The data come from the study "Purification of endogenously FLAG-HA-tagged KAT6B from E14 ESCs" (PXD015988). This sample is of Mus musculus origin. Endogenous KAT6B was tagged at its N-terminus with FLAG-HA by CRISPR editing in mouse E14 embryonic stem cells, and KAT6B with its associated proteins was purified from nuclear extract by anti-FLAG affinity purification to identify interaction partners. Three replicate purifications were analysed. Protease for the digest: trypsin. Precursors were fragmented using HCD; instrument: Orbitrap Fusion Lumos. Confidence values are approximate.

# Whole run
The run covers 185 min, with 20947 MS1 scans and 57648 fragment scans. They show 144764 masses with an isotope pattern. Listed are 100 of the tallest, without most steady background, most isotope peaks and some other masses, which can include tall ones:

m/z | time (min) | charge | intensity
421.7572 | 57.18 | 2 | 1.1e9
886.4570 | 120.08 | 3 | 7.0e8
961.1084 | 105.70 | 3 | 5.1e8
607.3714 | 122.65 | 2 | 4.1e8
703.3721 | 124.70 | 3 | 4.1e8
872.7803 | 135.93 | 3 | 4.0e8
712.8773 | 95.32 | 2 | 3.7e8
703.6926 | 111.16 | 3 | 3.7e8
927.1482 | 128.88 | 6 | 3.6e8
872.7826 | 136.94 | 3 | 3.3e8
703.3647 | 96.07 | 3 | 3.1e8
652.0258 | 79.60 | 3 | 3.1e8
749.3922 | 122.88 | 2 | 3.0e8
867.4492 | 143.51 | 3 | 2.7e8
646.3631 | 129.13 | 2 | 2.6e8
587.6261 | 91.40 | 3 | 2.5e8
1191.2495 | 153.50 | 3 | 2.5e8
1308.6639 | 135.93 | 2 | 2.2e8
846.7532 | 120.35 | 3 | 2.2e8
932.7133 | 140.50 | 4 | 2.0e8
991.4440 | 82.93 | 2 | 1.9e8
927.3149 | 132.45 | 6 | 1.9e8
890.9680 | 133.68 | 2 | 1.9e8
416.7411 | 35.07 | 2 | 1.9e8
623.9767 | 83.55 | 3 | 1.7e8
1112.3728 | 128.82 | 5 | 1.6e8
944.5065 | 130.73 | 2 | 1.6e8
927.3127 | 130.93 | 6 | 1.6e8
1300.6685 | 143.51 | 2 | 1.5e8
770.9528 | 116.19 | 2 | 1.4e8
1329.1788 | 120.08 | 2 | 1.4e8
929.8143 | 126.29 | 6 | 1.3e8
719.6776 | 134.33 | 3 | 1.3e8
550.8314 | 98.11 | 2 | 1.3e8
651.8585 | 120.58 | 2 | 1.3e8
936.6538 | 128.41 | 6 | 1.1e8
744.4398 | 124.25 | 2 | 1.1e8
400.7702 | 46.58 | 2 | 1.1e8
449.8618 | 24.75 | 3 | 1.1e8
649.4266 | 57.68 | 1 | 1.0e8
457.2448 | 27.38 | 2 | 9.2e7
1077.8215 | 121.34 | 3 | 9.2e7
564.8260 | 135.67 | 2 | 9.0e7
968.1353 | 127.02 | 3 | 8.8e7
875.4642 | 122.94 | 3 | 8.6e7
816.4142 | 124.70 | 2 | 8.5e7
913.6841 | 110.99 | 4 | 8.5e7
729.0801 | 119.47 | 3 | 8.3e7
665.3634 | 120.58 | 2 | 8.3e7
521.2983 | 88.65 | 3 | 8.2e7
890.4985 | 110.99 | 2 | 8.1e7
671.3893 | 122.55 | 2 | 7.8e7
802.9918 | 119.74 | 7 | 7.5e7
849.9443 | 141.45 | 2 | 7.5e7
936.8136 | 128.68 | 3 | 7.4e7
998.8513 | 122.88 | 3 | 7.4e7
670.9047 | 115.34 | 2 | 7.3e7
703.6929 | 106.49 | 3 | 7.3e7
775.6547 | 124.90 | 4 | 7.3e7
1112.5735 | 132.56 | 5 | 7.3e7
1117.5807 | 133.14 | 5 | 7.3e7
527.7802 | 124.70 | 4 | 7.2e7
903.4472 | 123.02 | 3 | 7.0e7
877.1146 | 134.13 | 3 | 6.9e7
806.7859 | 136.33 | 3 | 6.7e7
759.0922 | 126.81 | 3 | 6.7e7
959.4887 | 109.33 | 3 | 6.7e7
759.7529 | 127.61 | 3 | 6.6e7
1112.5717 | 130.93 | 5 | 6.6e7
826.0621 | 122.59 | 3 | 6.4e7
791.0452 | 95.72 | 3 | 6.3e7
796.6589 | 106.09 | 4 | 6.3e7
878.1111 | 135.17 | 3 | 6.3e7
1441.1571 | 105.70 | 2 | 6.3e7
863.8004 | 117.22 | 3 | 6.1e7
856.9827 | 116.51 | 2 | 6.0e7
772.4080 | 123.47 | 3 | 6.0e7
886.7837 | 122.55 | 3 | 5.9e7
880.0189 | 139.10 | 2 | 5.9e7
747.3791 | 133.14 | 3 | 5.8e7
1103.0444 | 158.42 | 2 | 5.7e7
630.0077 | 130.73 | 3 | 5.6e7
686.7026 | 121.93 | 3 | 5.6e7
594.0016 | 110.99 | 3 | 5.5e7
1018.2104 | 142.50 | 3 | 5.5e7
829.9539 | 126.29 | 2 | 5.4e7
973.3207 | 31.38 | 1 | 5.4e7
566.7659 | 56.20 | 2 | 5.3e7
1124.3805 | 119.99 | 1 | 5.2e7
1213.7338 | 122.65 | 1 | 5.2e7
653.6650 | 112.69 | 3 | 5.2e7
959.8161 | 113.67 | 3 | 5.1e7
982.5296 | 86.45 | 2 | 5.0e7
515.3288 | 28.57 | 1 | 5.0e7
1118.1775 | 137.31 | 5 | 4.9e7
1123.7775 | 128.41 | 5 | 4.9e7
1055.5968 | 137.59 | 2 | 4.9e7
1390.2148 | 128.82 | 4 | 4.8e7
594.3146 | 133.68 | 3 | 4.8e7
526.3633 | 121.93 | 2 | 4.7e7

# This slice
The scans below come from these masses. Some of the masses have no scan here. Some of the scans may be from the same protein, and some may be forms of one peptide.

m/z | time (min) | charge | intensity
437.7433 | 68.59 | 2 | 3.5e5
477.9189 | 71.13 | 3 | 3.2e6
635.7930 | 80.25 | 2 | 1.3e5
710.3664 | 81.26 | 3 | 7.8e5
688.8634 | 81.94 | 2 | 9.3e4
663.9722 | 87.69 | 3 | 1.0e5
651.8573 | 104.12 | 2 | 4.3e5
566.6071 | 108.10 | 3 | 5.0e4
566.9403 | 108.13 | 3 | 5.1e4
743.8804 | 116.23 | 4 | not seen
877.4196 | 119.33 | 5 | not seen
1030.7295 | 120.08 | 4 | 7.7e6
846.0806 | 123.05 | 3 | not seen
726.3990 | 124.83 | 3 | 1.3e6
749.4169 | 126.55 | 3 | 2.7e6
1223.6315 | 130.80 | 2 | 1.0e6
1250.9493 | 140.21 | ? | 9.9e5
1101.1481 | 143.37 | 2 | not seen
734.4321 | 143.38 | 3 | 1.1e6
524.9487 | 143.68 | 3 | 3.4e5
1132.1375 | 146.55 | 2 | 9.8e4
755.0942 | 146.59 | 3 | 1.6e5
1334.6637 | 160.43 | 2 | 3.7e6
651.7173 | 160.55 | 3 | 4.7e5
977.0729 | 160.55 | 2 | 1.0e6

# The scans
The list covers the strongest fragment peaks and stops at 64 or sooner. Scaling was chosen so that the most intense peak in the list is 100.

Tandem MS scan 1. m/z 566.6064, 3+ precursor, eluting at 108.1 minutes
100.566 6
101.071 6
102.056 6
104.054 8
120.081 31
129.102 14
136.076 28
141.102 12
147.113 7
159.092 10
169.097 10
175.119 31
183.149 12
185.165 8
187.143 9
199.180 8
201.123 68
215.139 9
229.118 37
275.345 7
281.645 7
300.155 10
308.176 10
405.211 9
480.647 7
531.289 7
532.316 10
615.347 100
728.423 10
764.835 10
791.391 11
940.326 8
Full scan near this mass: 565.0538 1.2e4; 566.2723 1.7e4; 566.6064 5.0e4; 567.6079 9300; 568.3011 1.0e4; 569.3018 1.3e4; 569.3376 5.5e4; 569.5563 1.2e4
Annotated peaks:
mz,ion
175.119,y1 +R
405.211,y3 +TE
615.347,y5 +PL
308.176,y5++
728.423,y6 +L
791.391,y13++
229.118,b2 +DL
300.155,b3 +A
201.123,a2
187.143,int LT-CO
215.139,int LT
101.071,immonium Q
102.056,immonium E
104.054,immonium M
136.076,immonium Y
Candidate: DLAYC(cam)MSQLPLTER as its M+1 isotope (confidence 99%)
Protein: Condensin complex subunit 1 (Ncapd2, Q8K2Z4)

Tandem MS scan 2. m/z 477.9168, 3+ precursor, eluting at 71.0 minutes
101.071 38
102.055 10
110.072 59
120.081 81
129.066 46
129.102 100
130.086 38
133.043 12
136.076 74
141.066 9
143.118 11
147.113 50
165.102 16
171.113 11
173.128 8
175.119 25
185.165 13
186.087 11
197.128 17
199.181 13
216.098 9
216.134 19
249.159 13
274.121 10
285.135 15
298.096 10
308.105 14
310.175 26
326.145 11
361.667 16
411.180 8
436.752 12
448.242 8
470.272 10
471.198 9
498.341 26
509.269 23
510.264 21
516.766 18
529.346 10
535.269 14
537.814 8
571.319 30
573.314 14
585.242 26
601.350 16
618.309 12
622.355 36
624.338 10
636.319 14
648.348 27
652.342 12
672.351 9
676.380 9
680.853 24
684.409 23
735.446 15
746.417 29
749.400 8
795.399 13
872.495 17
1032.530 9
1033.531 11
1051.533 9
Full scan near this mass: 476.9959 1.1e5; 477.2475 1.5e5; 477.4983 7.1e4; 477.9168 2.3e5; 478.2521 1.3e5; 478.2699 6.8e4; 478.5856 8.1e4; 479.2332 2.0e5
Annotated peaks:
mz,ion
147.113,y1 +K
310.175,y2 +Y
509.269,y5 +GAA
622.355,y6 +L
735.446,y7 +I
872.495,y8 +H
436.752,y8++
1032.530,y9 +C(cam)
516.766,y9++
573.314,y10++ +L
652.342,y12++ +GT
680.853,y13++ +G
129.066,b2 +AG
186.087,b3 +G
1051.533,b11
129.102,y1-H2O
130.086,y1-NH3
672.351,y13-NH3++
1033.531,b11-H2O
101.071,a2
143.118,int LG-CO
171.113,int LG
216.098,int GGT
274.121,int LC(cam)
298.096,int C(cam)H
411.180,int LC(cam)H
110.072,immonium H
133.043,immonium C(cam)
136.076,immonium Y
Candidate: AGGTLC(cam)HILGAAYK (confidence 99%)
Protein: SWI/SNF complex subunit SMARCC1 (Smarcc1, P97496)

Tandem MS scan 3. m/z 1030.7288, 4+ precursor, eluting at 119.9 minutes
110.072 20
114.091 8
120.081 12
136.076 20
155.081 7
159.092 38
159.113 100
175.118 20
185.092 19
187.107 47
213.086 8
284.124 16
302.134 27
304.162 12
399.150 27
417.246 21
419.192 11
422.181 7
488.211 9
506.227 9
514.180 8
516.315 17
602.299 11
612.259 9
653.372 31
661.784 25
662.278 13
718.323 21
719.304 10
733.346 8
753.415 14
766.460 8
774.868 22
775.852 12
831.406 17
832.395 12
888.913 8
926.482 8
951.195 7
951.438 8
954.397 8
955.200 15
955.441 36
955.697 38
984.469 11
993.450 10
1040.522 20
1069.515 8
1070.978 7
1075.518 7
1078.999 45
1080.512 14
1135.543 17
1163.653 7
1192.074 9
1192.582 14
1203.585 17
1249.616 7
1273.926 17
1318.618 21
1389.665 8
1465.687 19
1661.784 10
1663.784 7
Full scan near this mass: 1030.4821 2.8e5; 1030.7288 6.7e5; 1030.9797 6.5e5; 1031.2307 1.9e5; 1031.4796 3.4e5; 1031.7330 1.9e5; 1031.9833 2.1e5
Annotated peaks:
mz,ion
175.118,y1 +R
304.162,y2 +E
417.246,y3 +I
516.315,y4 +V
653.372,y5 +H
766.460,y6 +I
926.482,y7 +C(cam)
1040.522,y8 +N
1203.585,y9 +Y
602.299,y9++
1318.618,y10 +D
1465.687,y11 +F
733.346,y11++
1078.999,y17++
1135.543,y18++ +I
1192.074,y19++ +I
1069.515,y26+++
955.441,y32++++
187.107,b2 +SV
302.134,b3 +D
284.124,b3-H2O
159.113,a2
155.081,int PG
185.092,int PS
213.086,int DP
399.150,int DPGE
419.192,int PSYA
506.227,int PSYAS
514.180,int PGEDN(deam)
110.072,immonium H
120.081,immonium F
136.076,immonium Y
159.092,immonium W
955.697,y32++++ 13C
1192.582,y19++ 13C
Candidate: SVDPGEDN(deam)VTEQTNHIIIPSYASWFDYNC(cam)IHVIER (confidence 35%); or SVDPGEDNVTEQTN(deam)HIIIPSYASWFDYNC(cam)IHVIER (confidence 35%); or SVDPGEDNVTEQTNHIIIPSYASWFDYNC(cam)IHVIER as its M+1 isotope (confidence 10%); or SVDPGEDNVTEQ(deam)TNHIIIPSYASWFDYNC(cam)IHVIER (confidence 10%)
Protein: SWI/SNF complex subunit SMARCC1 (Smarcc1, P97496)

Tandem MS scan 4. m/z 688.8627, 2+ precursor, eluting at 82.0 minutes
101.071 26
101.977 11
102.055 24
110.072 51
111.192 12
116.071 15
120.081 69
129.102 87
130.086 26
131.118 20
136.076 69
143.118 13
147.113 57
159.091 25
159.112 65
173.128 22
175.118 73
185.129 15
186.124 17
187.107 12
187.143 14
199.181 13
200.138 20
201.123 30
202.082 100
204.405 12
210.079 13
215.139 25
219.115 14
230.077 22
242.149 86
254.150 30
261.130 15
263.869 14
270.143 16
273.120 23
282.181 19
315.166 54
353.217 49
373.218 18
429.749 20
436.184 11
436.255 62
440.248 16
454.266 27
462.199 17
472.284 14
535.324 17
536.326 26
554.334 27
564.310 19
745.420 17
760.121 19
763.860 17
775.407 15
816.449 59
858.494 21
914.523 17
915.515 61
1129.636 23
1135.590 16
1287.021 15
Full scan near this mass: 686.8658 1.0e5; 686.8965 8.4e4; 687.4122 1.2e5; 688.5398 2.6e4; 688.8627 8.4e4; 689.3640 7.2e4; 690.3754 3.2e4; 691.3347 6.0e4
Annotated peaks:
mz,ion
175.118,y1 +R
745.420,y7
373.218,y7++
816.449,y8 +A
915.515,y9 +V
202.082,b2 +SN
315.166,b3 +L
462.199,b4 +M(ox)
Candidate: SNLM(ox)VATGDLAIR (confidence 99%)
Protein: Condensin complex subunit 1 (Ncapd2, Q8K2Z4)

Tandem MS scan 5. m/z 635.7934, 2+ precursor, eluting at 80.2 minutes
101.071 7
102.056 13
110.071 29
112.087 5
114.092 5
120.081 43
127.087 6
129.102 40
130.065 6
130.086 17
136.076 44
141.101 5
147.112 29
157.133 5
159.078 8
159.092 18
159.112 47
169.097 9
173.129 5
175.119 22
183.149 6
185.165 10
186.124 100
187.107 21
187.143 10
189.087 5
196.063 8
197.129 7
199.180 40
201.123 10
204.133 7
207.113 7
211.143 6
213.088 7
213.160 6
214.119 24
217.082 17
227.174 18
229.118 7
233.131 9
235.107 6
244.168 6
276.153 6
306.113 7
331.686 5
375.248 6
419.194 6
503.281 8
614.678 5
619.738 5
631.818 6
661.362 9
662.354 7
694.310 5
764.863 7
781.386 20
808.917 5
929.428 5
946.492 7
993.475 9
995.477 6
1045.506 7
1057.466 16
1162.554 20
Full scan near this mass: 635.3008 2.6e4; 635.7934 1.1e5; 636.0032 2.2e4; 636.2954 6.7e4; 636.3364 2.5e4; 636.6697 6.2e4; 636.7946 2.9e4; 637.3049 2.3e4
Annotated peaks:
mz,ion
147.112,y1 +K
276.153,y2 +E
503.281,y4 +NI
781.386,y6 +FM
1057.466,y8 +EM(ox)
214.119,b2 +NV
129.102,y1-H2O
130.086,y1-NH3
993.475,y8-CH4SO
186.124,a2
102.056,immonium E
120.081,immonium F
Candidate: NVEM(ox)FMNIEK (confidence 98%)
Protein: SWI/SNF complex subunit SMARCC1 (Smarcc1, P97496)

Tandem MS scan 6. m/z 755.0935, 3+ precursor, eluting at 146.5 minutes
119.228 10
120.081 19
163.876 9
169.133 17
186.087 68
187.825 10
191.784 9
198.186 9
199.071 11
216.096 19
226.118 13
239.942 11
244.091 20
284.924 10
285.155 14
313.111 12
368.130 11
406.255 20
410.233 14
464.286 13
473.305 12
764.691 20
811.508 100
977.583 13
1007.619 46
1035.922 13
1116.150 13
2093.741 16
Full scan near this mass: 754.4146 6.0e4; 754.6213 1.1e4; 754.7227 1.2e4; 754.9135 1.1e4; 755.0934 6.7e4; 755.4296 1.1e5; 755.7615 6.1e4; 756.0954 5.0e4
Annotated peaks:
mz,ion
473.305,y5
811.508,y8 +PQI
406.255,y8++
1007.619,y10 +PV
186.087,b2 +GQ
285.155,b3 +V
226.118,int PQ
Candidate: GQVSEMAVLLIDPVPQIAALAK (confidence 60%)
Protein: Condensin complex subunit 1 (Ncapd2, Q8K2Z4), if the peptide is right

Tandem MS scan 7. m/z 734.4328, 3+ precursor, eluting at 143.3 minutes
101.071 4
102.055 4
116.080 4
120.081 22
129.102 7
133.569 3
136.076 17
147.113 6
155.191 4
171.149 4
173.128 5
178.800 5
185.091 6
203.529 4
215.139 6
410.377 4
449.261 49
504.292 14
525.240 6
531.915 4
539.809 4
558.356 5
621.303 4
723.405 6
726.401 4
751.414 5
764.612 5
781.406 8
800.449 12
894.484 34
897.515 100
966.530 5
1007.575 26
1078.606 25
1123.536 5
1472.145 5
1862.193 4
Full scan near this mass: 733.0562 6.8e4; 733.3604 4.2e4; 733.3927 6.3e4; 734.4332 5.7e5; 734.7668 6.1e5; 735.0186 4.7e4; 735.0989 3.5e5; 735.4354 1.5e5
Annotated peaks:
mz,ion
147.113,y1 +K
558.356,y5
800.449,y7 +NQ
897.515,y8 +P
449.261,y8++
781.406,b7
894.484,b8 +I
1007.575,b9 +L
1078.606,b10 +A
129.102,y1-H2O
525.240,int PNQNA
101.071,immonium Q
102.055,immonium E
Candidate: APILQEEILALIPNQNALLK (confidence 90%)
Protein: Centromere protein Q (Cenpq, Q9CPQ5)

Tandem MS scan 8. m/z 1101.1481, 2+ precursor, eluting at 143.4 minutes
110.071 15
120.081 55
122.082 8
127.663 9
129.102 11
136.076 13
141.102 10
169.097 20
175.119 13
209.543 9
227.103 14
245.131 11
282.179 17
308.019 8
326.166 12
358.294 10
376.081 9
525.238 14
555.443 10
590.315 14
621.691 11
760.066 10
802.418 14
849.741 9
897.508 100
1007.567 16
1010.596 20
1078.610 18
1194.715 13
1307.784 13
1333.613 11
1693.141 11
The same neutral mass as scan 7, in a different charge state and at about the same time. Shared peaks include scan 7's b9, b10 and y8.
Annotated peaks:
mz,ion
897.508,y8
1010.596,y9 +I
1194.715,y11 +AL
1307.784,y12 +L
169.097,b2 +AP
282.179,b3 +I
1007.567,b9
1078.610,b10 +A
129.102,y1-H2O
141.102,a2
525.238,int PNQNA
Candidate: APILQEEILALIPNQNALLK (confidence 90%)
Protein: Centromere protein Q (Cenpq, Q9CPQ5)

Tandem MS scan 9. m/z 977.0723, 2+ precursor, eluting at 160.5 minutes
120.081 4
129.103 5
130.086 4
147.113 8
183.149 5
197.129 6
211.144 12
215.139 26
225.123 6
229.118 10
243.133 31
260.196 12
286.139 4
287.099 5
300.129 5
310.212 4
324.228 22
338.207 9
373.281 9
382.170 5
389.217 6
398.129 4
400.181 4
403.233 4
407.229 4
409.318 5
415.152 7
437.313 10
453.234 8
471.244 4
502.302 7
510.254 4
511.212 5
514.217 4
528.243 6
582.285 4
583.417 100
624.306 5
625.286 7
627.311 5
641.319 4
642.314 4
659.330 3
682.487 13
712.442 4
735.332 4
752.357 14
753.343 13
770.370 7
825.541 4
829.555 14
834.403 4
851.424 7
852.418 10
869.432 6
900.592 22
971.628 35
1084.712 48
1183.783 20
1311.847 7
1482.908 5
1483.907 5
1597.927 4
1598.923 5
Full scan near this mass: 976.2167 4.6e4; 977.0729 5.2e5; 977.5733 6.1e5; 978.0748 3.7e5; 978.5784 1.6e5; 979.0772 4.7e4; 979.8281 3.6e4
Annotated peaks:
mz,ion
147.113,y1 +K
260.196,y2 +L
373.281,y3 +L
583.417,y5 +PL
682.487,y6 +V
829.555,y7 +F
900.592,y8 +A
971.628,y9 +A
1084.712,y10 +L
1183.783,y11 +V
1311.847,y12 +Q
1482.908,y14 +GN
1597.927,y15 +D
243.133,b2 +EL
471.244,b4 +LD
642.314,b6 +GN
770.370,b7 +Q
869.432,b8 +V
129.103,y1-H2O
130.086,y1-NH3
225.123,b2-H2O
338.207,b3-H2O
453.234,b4-H2O
510.254,b5-H2O
625.286,b6-NH3
752.357,b7-H2O
753.343,b7-NH3
851.424,b8-H2O
215.139,a2
183.149,int PL-CO
197.129,int VP
211.144,int PL
229.118,int LD
286.139,int LDG
287.099,int DGN
300.129,int GNQ
310.212,int VPL
324.228,int PLL
389.217,int AAFV
400.181,int LDGN
403.233,int LAAF
437.313,int PLLL
120.081,immonium F
1483.907,y14 13C
1598.923,y15 13C
Candidate: ELLDGNQVLAAFVPLLLK (confidence 99%)
Protein: Condensin complex subunit 1 (Ncapd2, Q8K2Z4)

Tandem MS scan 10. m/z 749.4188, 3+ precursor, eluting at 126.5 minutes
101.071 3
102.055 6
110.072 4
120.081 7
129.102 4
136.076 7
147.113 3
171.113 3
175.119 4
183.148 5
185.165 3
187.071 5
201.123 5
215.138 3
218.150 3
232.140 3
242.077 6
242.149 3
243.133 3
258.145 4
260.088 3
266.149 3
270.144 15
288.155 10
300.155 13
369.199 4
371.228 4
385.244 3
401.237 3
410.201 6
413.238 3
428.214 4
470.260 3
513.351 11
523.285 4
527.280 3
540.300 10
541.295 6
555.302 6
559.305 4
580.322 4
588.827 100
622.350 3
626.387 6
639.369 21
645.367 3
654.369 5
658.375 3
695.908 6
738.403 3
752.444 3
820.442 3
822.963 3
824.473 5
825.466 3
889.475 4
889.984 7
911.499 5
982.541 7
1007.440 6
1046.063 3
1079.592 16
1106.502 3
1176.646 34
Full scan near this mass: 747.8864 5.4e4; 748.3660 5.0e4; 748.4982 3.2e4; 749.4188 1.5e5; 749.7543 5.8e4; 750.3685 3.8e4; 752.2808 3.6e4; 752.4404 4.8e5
Annotated peaks:
mz,ion
175.119,y1 +R
232.140,y2 +G
369.199,y3 +H
555.302,y5 +SV
654.369,y6 +V
824.473,y8 +GL
911.499,y9 +S
982.541,y10 +A
1079.592,y11 +P
540.300,y11++
1176.646,y12 +P
588.827,y12++
645.367,y13++ +L
738.403,y15++ +GE
288.155,b3 +SSL
401.237,b4 +L
559.305,b6 +SA
658.375,b7 +V
270.144,b3-H2O
470.260,b5-H2O
541.295,b6-H2O
171.113,int AV
187.071,int GE
201.123,int SL
215.138,int EL-CO
243.133,int EL
258.145,int SAV
266.149,int PPA
300.155,int LGE
371.228,int LSAV
385.244,int LLSA
410.201,int PPASG
413.238,int LGEL
523.285,int PPASGL
102.055,immonium E
110.072,immonium H
Candidate: SSLLSAVLGELPPASGLVSVHGR (confidence 99%)
Protein: ATP-binding cassette sub-family C member 4 (Abcc4, E9Q236)

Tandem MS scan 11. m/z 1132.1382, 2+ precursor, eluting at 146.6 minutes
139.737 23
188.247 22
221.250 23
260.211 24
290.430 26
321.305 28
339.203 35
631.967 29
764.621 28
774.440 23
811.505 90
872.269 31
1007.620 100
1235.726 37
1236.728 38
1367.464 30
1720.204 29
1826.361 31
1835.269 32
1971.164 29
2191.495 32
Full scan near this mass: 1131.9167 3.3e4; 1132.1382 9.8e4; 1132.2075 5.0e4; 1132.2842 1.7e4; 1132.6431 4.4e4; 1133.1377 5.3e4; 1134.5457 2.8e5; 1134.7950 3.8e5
Annotated peaks:
mz,ion
811.505,y8
1007.620,y10 +PV
1235.726,y12 +ID
339.203,int PQI
1236.728,y12 13C
Candidate: GQVSEMAVLLIDPVPQIAALAK (confidence 60%)
Protein: Condensin complex subunit 1 (Ncapd2, Q8K2Z4), if the peptide is right

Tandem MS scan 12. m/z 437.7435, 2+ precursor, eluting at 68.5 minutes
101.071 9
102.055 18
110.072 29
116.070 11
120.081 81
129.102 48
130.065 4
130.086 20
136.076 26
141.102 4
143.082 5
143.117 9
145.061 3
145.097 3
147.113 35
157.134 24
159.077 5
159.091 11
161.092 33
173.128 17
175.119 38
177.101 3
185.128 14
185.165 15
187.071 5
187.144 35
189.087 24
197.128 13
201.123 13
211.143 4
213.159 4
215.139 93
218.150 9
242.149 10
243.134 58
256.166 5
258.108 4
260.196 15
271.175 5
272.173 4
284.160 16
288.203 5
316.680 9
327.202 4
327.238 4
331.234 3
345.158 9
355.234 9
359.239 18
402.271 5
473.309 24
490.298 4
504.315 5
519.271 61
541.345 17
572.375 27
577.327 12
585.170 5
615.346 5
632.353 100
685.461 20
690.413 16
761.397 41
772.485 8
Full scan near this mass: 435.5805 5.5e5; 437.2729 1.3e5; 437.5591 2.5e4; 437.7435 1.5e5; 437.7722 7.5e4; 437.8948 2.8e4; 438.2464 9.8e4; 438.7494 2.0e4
Annotated peaks:
mz,ion
175.119,y1 +R
288.203,y2 +L
359.239,y3 +A
519.271,y4 +C(cam)
632.353,y5 +I
316.680,y5++
761.397,y6 +E
243.134,b2 +LE
271.175,y2-NH3
215.139,a2
345.158,int IC(cam)A
102.055,immonium E
Candidate: LEIC(cam)ALR (confidence 98%)
Protein: Exocyst complex component 2 (Exoc2, Q9D4H1) (or a close relative)
Probable co-eluting peptide: TSLVAALAK [z=2] - y1 147.113, b2 189.087, y2 218.150, y3 331.234, y4 402.271, y5 473.309, y6 572.375, y7 685.461

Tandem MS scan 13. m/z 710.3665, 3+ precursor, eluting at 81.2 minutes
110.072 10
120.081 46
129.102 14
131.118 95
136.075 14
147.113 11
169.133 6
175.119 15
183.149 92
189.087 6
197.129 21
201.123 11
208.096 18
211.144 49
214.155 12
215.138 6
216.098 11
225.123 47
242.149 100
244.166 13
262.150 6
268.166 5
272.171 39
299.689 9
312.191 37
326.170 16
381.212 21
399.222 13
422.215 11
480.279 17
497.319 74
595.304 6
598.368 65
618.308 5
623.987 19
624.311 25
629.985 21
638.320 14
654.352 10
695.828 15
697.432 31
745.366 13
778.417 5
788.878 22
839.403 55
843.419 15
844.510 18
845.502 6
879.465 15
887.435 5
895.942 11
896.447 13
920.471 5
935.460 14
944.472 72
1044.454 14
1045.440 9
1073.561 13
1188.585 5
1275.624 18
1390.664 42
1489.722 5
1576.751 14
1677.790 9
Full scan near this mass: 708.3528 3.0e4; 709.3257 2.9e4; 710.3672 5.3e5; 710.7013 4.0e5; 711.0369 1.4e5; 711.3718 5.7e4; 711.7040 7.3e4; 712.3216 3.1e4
Annotated peaks:
mz,ion
175.119,y1 +R
272.171,y2 +P
497.319,y4 +PK
598.368,y5 +T
299.689,y5++
697.432,y6 +V
844.510,y7 +F
1073.561,y9 +ND
1188.585,y10 +D
1275.624,y11 +S
638.320,y11++
1390.664,y12 +D
695.828,y12++
1489.722,y13 +V
745.366,y13++
1576.751,y14 +S
788.878,y14++
1677.790,y15 +T
839.403,y15++
895.942,y16++ +L
944.472,y17++ +P
629.985,y17+++
242.149,b2 +LQ
887.435,y16-NH3++
935.460,y17-H2O++
225.123,b2-NH3
920.471,b17-H2O++
214.155,a2
183.149,int PL-CO
189.087,int TS
197.129,int LT-H2O
201.123,int VT
211.144,int PL
215.138,int LT
312.191,int PLT
399.222,int PLTS
120.081,immonium F
896.447,y16++ 13C
Candidate: LQPLTSVDSDNDFVTPKPR (confidence 99%)
Protein: Condensin complex subunit 1 (Ncapd2, Q8K2Z4)

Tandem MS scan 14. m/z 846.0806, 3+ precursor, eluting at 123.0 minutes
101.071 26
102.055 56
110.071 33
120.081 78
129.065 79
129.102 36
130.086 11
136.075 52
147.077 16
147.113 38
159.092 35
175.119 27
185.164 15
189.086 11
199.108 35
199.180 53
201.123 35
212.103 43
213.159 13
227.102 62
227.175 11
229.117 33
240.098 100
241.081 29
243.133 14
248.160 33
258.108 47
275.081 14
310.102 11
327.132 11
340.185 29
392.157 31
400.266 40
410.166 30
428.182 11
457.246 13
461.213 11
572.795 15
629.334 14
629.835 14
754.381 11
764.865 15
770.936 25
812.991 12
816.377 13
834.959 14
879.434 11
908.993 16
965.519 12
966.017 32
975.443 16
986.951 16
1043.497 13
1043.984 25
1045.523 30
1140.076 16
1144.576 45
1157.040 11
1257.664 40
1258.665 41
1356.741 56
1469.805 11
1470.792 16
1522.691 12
Annotated peaks:
mz,ion
147.113,y1 +K
248.160,y2 +T
816.377,y6
1144.576,y9 +SLK
572.795,y9++
1257.664,y10 +I
629.334,y10++
1356.741,y11 +V
1469.805,y12 +I
770.936,y13++ +A
834.959,y14++ +Q
965.519,y16++ +NF
1045.523,y17++ +C(cam)
258.108,b2 +EQ
129.102,y1-H2O
130.086,y1-NH3
240.098,b2-H2O
241.081,b2-NH3
327.132,b3-H2O
428.182,b4-H2O
102.055,a1
185.164,int IV-CO
189.086,int ST
201.123,int IS
213.159,int IV
275.081,int C(cam)N
461.213,int NFQA
101.071,immonium Q
120.081,immonium F
136.075,immonium Y
629.835,y10++ 13C
966.017,y16++ 13C
1258.665,y10 13C
Candidate: EQSTC(cam)NFQAIVISLKEEFYTK as its M+1 isotope (confidence 55%); or EQSTC(cam)NFQ(deam)AIVISLKEEFYTK (confidence 20%); or EQSTC(cam)N(deam)FQAIVISLKEEFYTK (confidence 10%)
Protein: Structural maintenance of chromosomes protein 1A (Smc1a, Q9CU62)

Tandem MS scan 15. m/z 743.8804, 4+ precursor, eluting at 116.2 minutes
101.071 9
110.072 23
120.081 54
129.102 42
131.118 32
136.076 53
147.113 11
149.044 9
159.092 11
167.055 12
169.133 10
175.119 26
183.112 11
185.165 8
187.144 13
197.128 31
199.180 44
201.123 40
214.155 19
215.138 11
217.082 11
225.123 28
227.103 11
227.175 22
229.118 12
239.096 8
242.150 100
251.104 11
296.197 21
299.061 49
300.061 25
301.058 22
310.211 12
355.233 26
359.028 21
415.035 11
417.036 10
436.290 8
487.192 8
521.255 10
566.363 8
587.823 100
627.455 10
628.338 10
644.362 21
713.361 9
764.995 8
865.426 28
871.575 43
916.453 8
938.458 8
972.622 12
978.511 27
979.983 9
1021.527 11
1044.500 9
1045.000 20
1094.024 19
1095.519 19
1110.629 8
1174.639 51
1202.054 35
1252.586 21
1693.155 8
Annotated peaks:
mz,ion
147.113,y1 +K
713.361,y6
979.983,y16++
1044.500,y17++ +E
1094.024,y18++ +V
1202.054,y20++ +SE
1252.586,y21++ +T
242.150,b2 +IQ
355.233,b3 +I
129.102,y1-H2O
225.123,b2-NH3
214.155,a2
101.071,immonium Q
110.072,immonium H
120.081,immonium F
1045.000,y17++ 13C
Candidate: IQILTSEVEEEEQEVKQVFHIDSNK as its M+1 isotope (confidence 90%)
Protein: Centromere protein Q (Cenpq, Q9CPQ5)

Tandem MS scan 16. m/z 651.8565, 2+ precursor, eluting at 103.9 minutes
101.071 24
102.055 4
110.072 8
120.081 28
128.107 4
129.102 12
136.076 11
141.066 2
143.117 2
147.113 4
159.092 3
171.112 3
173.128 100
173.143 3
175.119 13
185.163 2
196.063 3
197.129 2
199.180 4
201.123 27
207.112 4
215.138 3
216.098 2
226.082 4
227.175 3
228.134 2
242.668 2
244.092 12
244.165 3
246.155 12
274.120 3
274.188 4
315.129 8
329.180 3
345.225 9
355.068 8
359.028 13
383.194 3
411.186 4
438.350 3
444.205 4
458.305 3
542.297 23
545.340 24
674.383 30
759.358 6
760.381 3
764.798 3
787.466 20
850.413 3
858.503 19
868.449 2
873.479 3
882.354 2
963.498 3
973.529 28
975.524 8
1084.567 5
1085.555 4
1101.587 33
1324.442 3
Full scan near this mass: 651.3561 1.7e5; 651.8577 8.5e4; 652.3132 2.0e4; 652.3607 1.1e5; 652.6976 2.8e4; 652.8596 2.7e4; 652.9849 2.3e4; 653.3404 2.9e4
Annotated peaks: -
Candidate: unidentified

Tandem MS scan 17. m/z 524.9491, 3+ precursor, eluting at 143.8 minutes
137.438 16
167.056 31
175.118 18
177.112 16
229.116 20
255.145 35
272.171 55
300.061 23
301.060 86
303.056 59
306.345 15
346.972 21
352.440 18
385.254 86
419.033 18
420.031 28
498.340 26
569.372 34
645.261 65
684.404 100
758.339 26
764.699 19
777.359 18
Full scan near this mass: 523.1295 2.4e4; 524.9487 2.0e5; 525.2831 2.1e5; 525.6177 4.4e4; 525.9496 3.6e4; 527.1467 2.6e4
Annotated peaks:
mz,ion
175.118,y1 +R
272.171,y2 +P
385.254,y3 +L
498.340,y4 +L
569.372,y5 +A
684.404,y6 +D
255.145,y2-NH3
645.261,b5-H2O
758.339,b6-H2O
229.116,int DL
Candidate: EDFRDLLDALLPR (confidence 99%)
Protein: U6 snRNA phosphodiesterase 1 (Usb1, Q91W78)

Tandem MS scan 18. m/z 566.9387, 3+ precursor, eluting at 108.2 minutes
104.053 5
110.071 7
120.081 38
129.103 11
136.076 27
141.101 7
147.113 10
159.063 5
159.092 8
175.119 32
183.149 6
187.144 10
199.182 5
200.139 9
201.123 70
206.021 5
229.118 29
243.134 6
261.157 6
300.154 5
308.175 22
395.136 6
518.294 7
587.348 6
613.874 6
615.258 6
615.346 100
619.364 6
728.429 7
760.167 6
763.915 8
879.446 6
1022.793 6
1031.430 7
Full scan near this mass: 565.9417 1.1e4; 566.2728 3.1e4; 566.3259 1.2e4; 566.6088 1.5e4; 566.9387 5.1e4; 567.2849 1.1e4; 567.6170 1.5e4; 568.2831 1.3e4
Annotated peaks:
mz,ion
175.119,y1 +R
518.294,y4 +LTE
615.346,y5 +P
308.175,y5++
728.429,y6 +L
229.118,b2 +DL
300.154,b3 +A
201.123,a2
395.136,int AYC(cam)
104.053,immonium M
136.076,immonium Y
Candidate: DLAYC(cam)MSQLPLTER as its M+2 isotope (confidence 90%)
Protein: Condensin complex subunit 1 (Ncapd2, Q8K2Z4)

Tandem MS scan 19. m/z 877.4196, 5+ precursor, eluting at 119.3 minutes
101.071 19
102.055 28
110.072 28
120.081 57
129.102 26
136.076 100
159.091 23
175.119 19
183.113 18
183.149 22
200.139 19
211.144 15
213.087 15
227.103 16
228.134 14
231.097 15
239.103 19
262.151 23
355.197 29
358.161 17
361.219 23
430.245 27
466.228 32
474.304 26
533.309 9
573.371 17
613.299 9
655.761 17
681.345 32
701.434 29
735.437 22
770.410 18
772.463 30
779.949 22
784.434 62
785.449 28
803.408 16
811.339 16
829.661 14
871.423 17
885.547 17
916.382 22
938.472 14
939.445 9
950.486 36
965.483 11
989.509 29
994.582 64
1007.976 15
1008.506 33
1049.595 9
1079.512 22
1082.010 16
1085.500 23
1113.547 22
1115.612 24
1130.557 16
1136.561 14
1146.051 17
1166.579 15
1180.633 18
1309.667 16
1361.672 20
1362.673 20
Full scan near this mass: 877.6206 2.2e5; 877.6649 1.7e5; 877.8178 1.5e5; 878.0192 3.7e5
Annotated peaks:
mz,ion
430.245,y3 +PWK
784.434,y6 +PEK
262.151,y6+++
994.582,y8 +PI
533.309,y9++ +A
1180.633,y10 +D
1309.667,y11 +E
228.134,b2 +QV
1130.557,b9
129.102,y1-H2O
1136.561,y20-H2O++
803.408,b7-NH3
950.486,b8-NH3
1113.547,b9-NH3
101.071,a1
200.139,a2
355.197,int PEK
358.161,int IED
102.055,immonium E
110.072,immonium H
120.081,immonium F
136.076,immonium Y
159.091,immonium W
Candidate: QVLVHWGFYPDSYDTWVHSNDVDAEIEDAPIPEKPWK (confidence 60%)
Protein: SWI/SNF complex subunit SMARCC1 (Smarcc1, P97496), if the peptide is right

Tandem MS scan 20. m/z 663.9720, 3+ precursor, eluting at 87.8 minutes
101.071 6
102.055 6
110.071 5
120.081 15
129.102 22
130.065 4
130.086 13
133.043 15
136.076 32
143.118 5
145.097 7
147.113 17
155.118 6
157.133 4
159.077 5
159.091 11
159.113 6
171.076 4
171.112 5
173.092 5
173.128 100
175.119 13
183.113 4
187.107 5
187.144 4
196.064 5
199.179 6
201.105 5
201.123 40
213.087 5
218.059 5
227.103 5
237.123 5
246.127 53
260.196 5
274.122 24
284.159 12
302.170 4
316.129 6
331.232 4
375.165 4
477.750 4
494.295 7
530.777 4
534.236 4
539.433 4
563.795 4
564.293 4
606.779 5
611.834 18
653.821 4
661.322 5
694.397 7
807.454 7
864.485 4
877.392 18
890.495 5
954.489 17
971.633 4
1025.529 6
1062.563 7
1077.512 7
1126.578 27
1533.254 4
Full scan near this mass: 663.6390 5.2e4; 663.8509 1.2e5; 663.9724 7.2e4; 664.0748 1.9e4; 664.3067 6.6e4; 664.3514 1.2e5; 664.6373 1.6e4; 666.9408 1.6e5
Annotated peaks:
mz,ion
175.119,y1 +R
661.322,y4 +YHW
877.392,y6 +SE
1077.512,y8 +TV
274.122,b2 +C(cam)I
133.043,a1
246.127,a2
284.159,int TTV-H2O
302.170,int TTV
102.055,immonium E
110.071,immonium H
136.076,immonium Y
159.091,immonium W
Candidate: C(cam)IIC(cam)TYTTVSEYHWR as its M+1 isotope (confidence 60%)
Protein: RE1-silencing transcription factor (Rest, Q8VIG1), if the peptide is right

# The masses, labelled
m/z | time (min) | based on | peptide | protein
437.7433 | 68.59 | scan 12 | LEIC(cam)ALR | Exoc2 (or a close relative)
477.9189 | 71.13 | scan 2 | AGGTLC(cam)HILGAAYK | Smarcc1
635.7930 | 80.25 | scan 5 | NVEM(ox)FMNIEK | Smarcc1
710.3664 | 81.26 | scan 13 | LQPLTSVDSDNDFVTPKPR | Ncapd2
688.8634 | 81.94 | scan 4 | SNLM(ox)VATGDLAIR | Ncapd2
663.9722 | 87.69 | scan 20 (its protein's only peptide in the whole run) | C(cam)IIC(cam)TYTTVSEYHWR as its M+1 isotope (uncertain) | Rest, if the peptide is right (rests on one peptide)
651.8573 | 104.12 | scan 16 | not assigned | -
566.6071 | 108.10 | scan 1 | DLAYC(cam)MSQLPLTER as its M+1 isotope | Ncapd2
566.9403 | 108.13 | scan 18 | DLAYC(cam)MSQLPLTER as its M+2 isotope | Ncapd2
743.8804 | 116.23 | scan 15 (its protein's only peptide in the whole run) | IQILTSEVEEEEQEVKQVFHIDSNK as its M+1 isotope | Cenpq (rests on one peptide)
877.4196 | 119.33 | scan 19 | QVLVHWGFYPDSYDTWVHSNDVDAEIEDAPIPEKPWK (uncertain) | Smarcc1, if the peptide is right
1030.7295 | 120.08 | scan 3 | SVDPGEDN(deam)VTEQTNHIIIPSYASWFDYNC(cam)IHVIER (uncertain) | Smarcc1
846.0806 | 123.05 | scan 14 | EQSTC(cam)NFQAIVISLKEEFYTK as its M+1 isotope (modification uncertain) | Smc1a
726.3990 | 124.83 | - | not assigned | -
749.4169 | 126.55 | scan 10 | SSLLSAVLGELPPASGLVSVHGR | Abcc4
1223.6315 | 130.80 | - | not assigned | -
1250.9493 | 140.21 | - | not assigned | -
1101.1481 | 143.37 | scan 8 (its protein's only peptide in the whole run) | APILQEEILALIPNQNALLK | Cenpq (rests on one peptide)
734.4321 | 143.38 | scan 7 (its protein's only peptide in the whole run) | APILQEEILALIPNQNALLK | Cenpq (rests on one peptide)
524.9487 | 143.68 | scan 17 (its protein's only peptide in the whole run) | EDFRDLLDALLPR | Usb1 (rests on one peptide)
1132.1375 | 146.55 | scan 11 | GQVSEMAVLLIDPVPQIAALAK (uncertain) | Ncapd2, if the peptide is right
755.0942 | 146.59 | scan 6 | GQVSEMAVLLIDPVPQIAALAK (uncertain) | Ncapd2, if the peptide is right
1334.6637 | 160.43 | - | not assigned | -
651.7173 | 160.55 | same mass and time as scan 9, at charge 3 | ELLDGNQVLAAFVPLLLK | Ncapd2
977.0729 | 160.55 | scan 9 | ELLDGNQVLAAFVPLLLK | Ncapd2

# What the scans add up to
- Scans 1, 4, 9, 13 and 18: 4 peptides of Condensin complex subunit 1 (Ncapd2, Q8K2Z4). These scans cover residues 993-1010, 1063-1075, 1215-1228 and 1315-1333 of its 1392 residues. Scans 6 and 11 may belong here too.
- Scans 2, 3 and 5: 3 peptides of SWI/SNF complex subunit SMARCC1 (Smarcc1, P97496). These scans cover residues 113-126, 147-156 and 433-467 of its 1104 residues. Scan 19 may belong here too.
- Scans 7, 8 and 15: 2 peptides of Centromere protein Q (Cenpq, Q9CPQ5). These scans cover residues 183-207 and 221-240 of its 267 residues.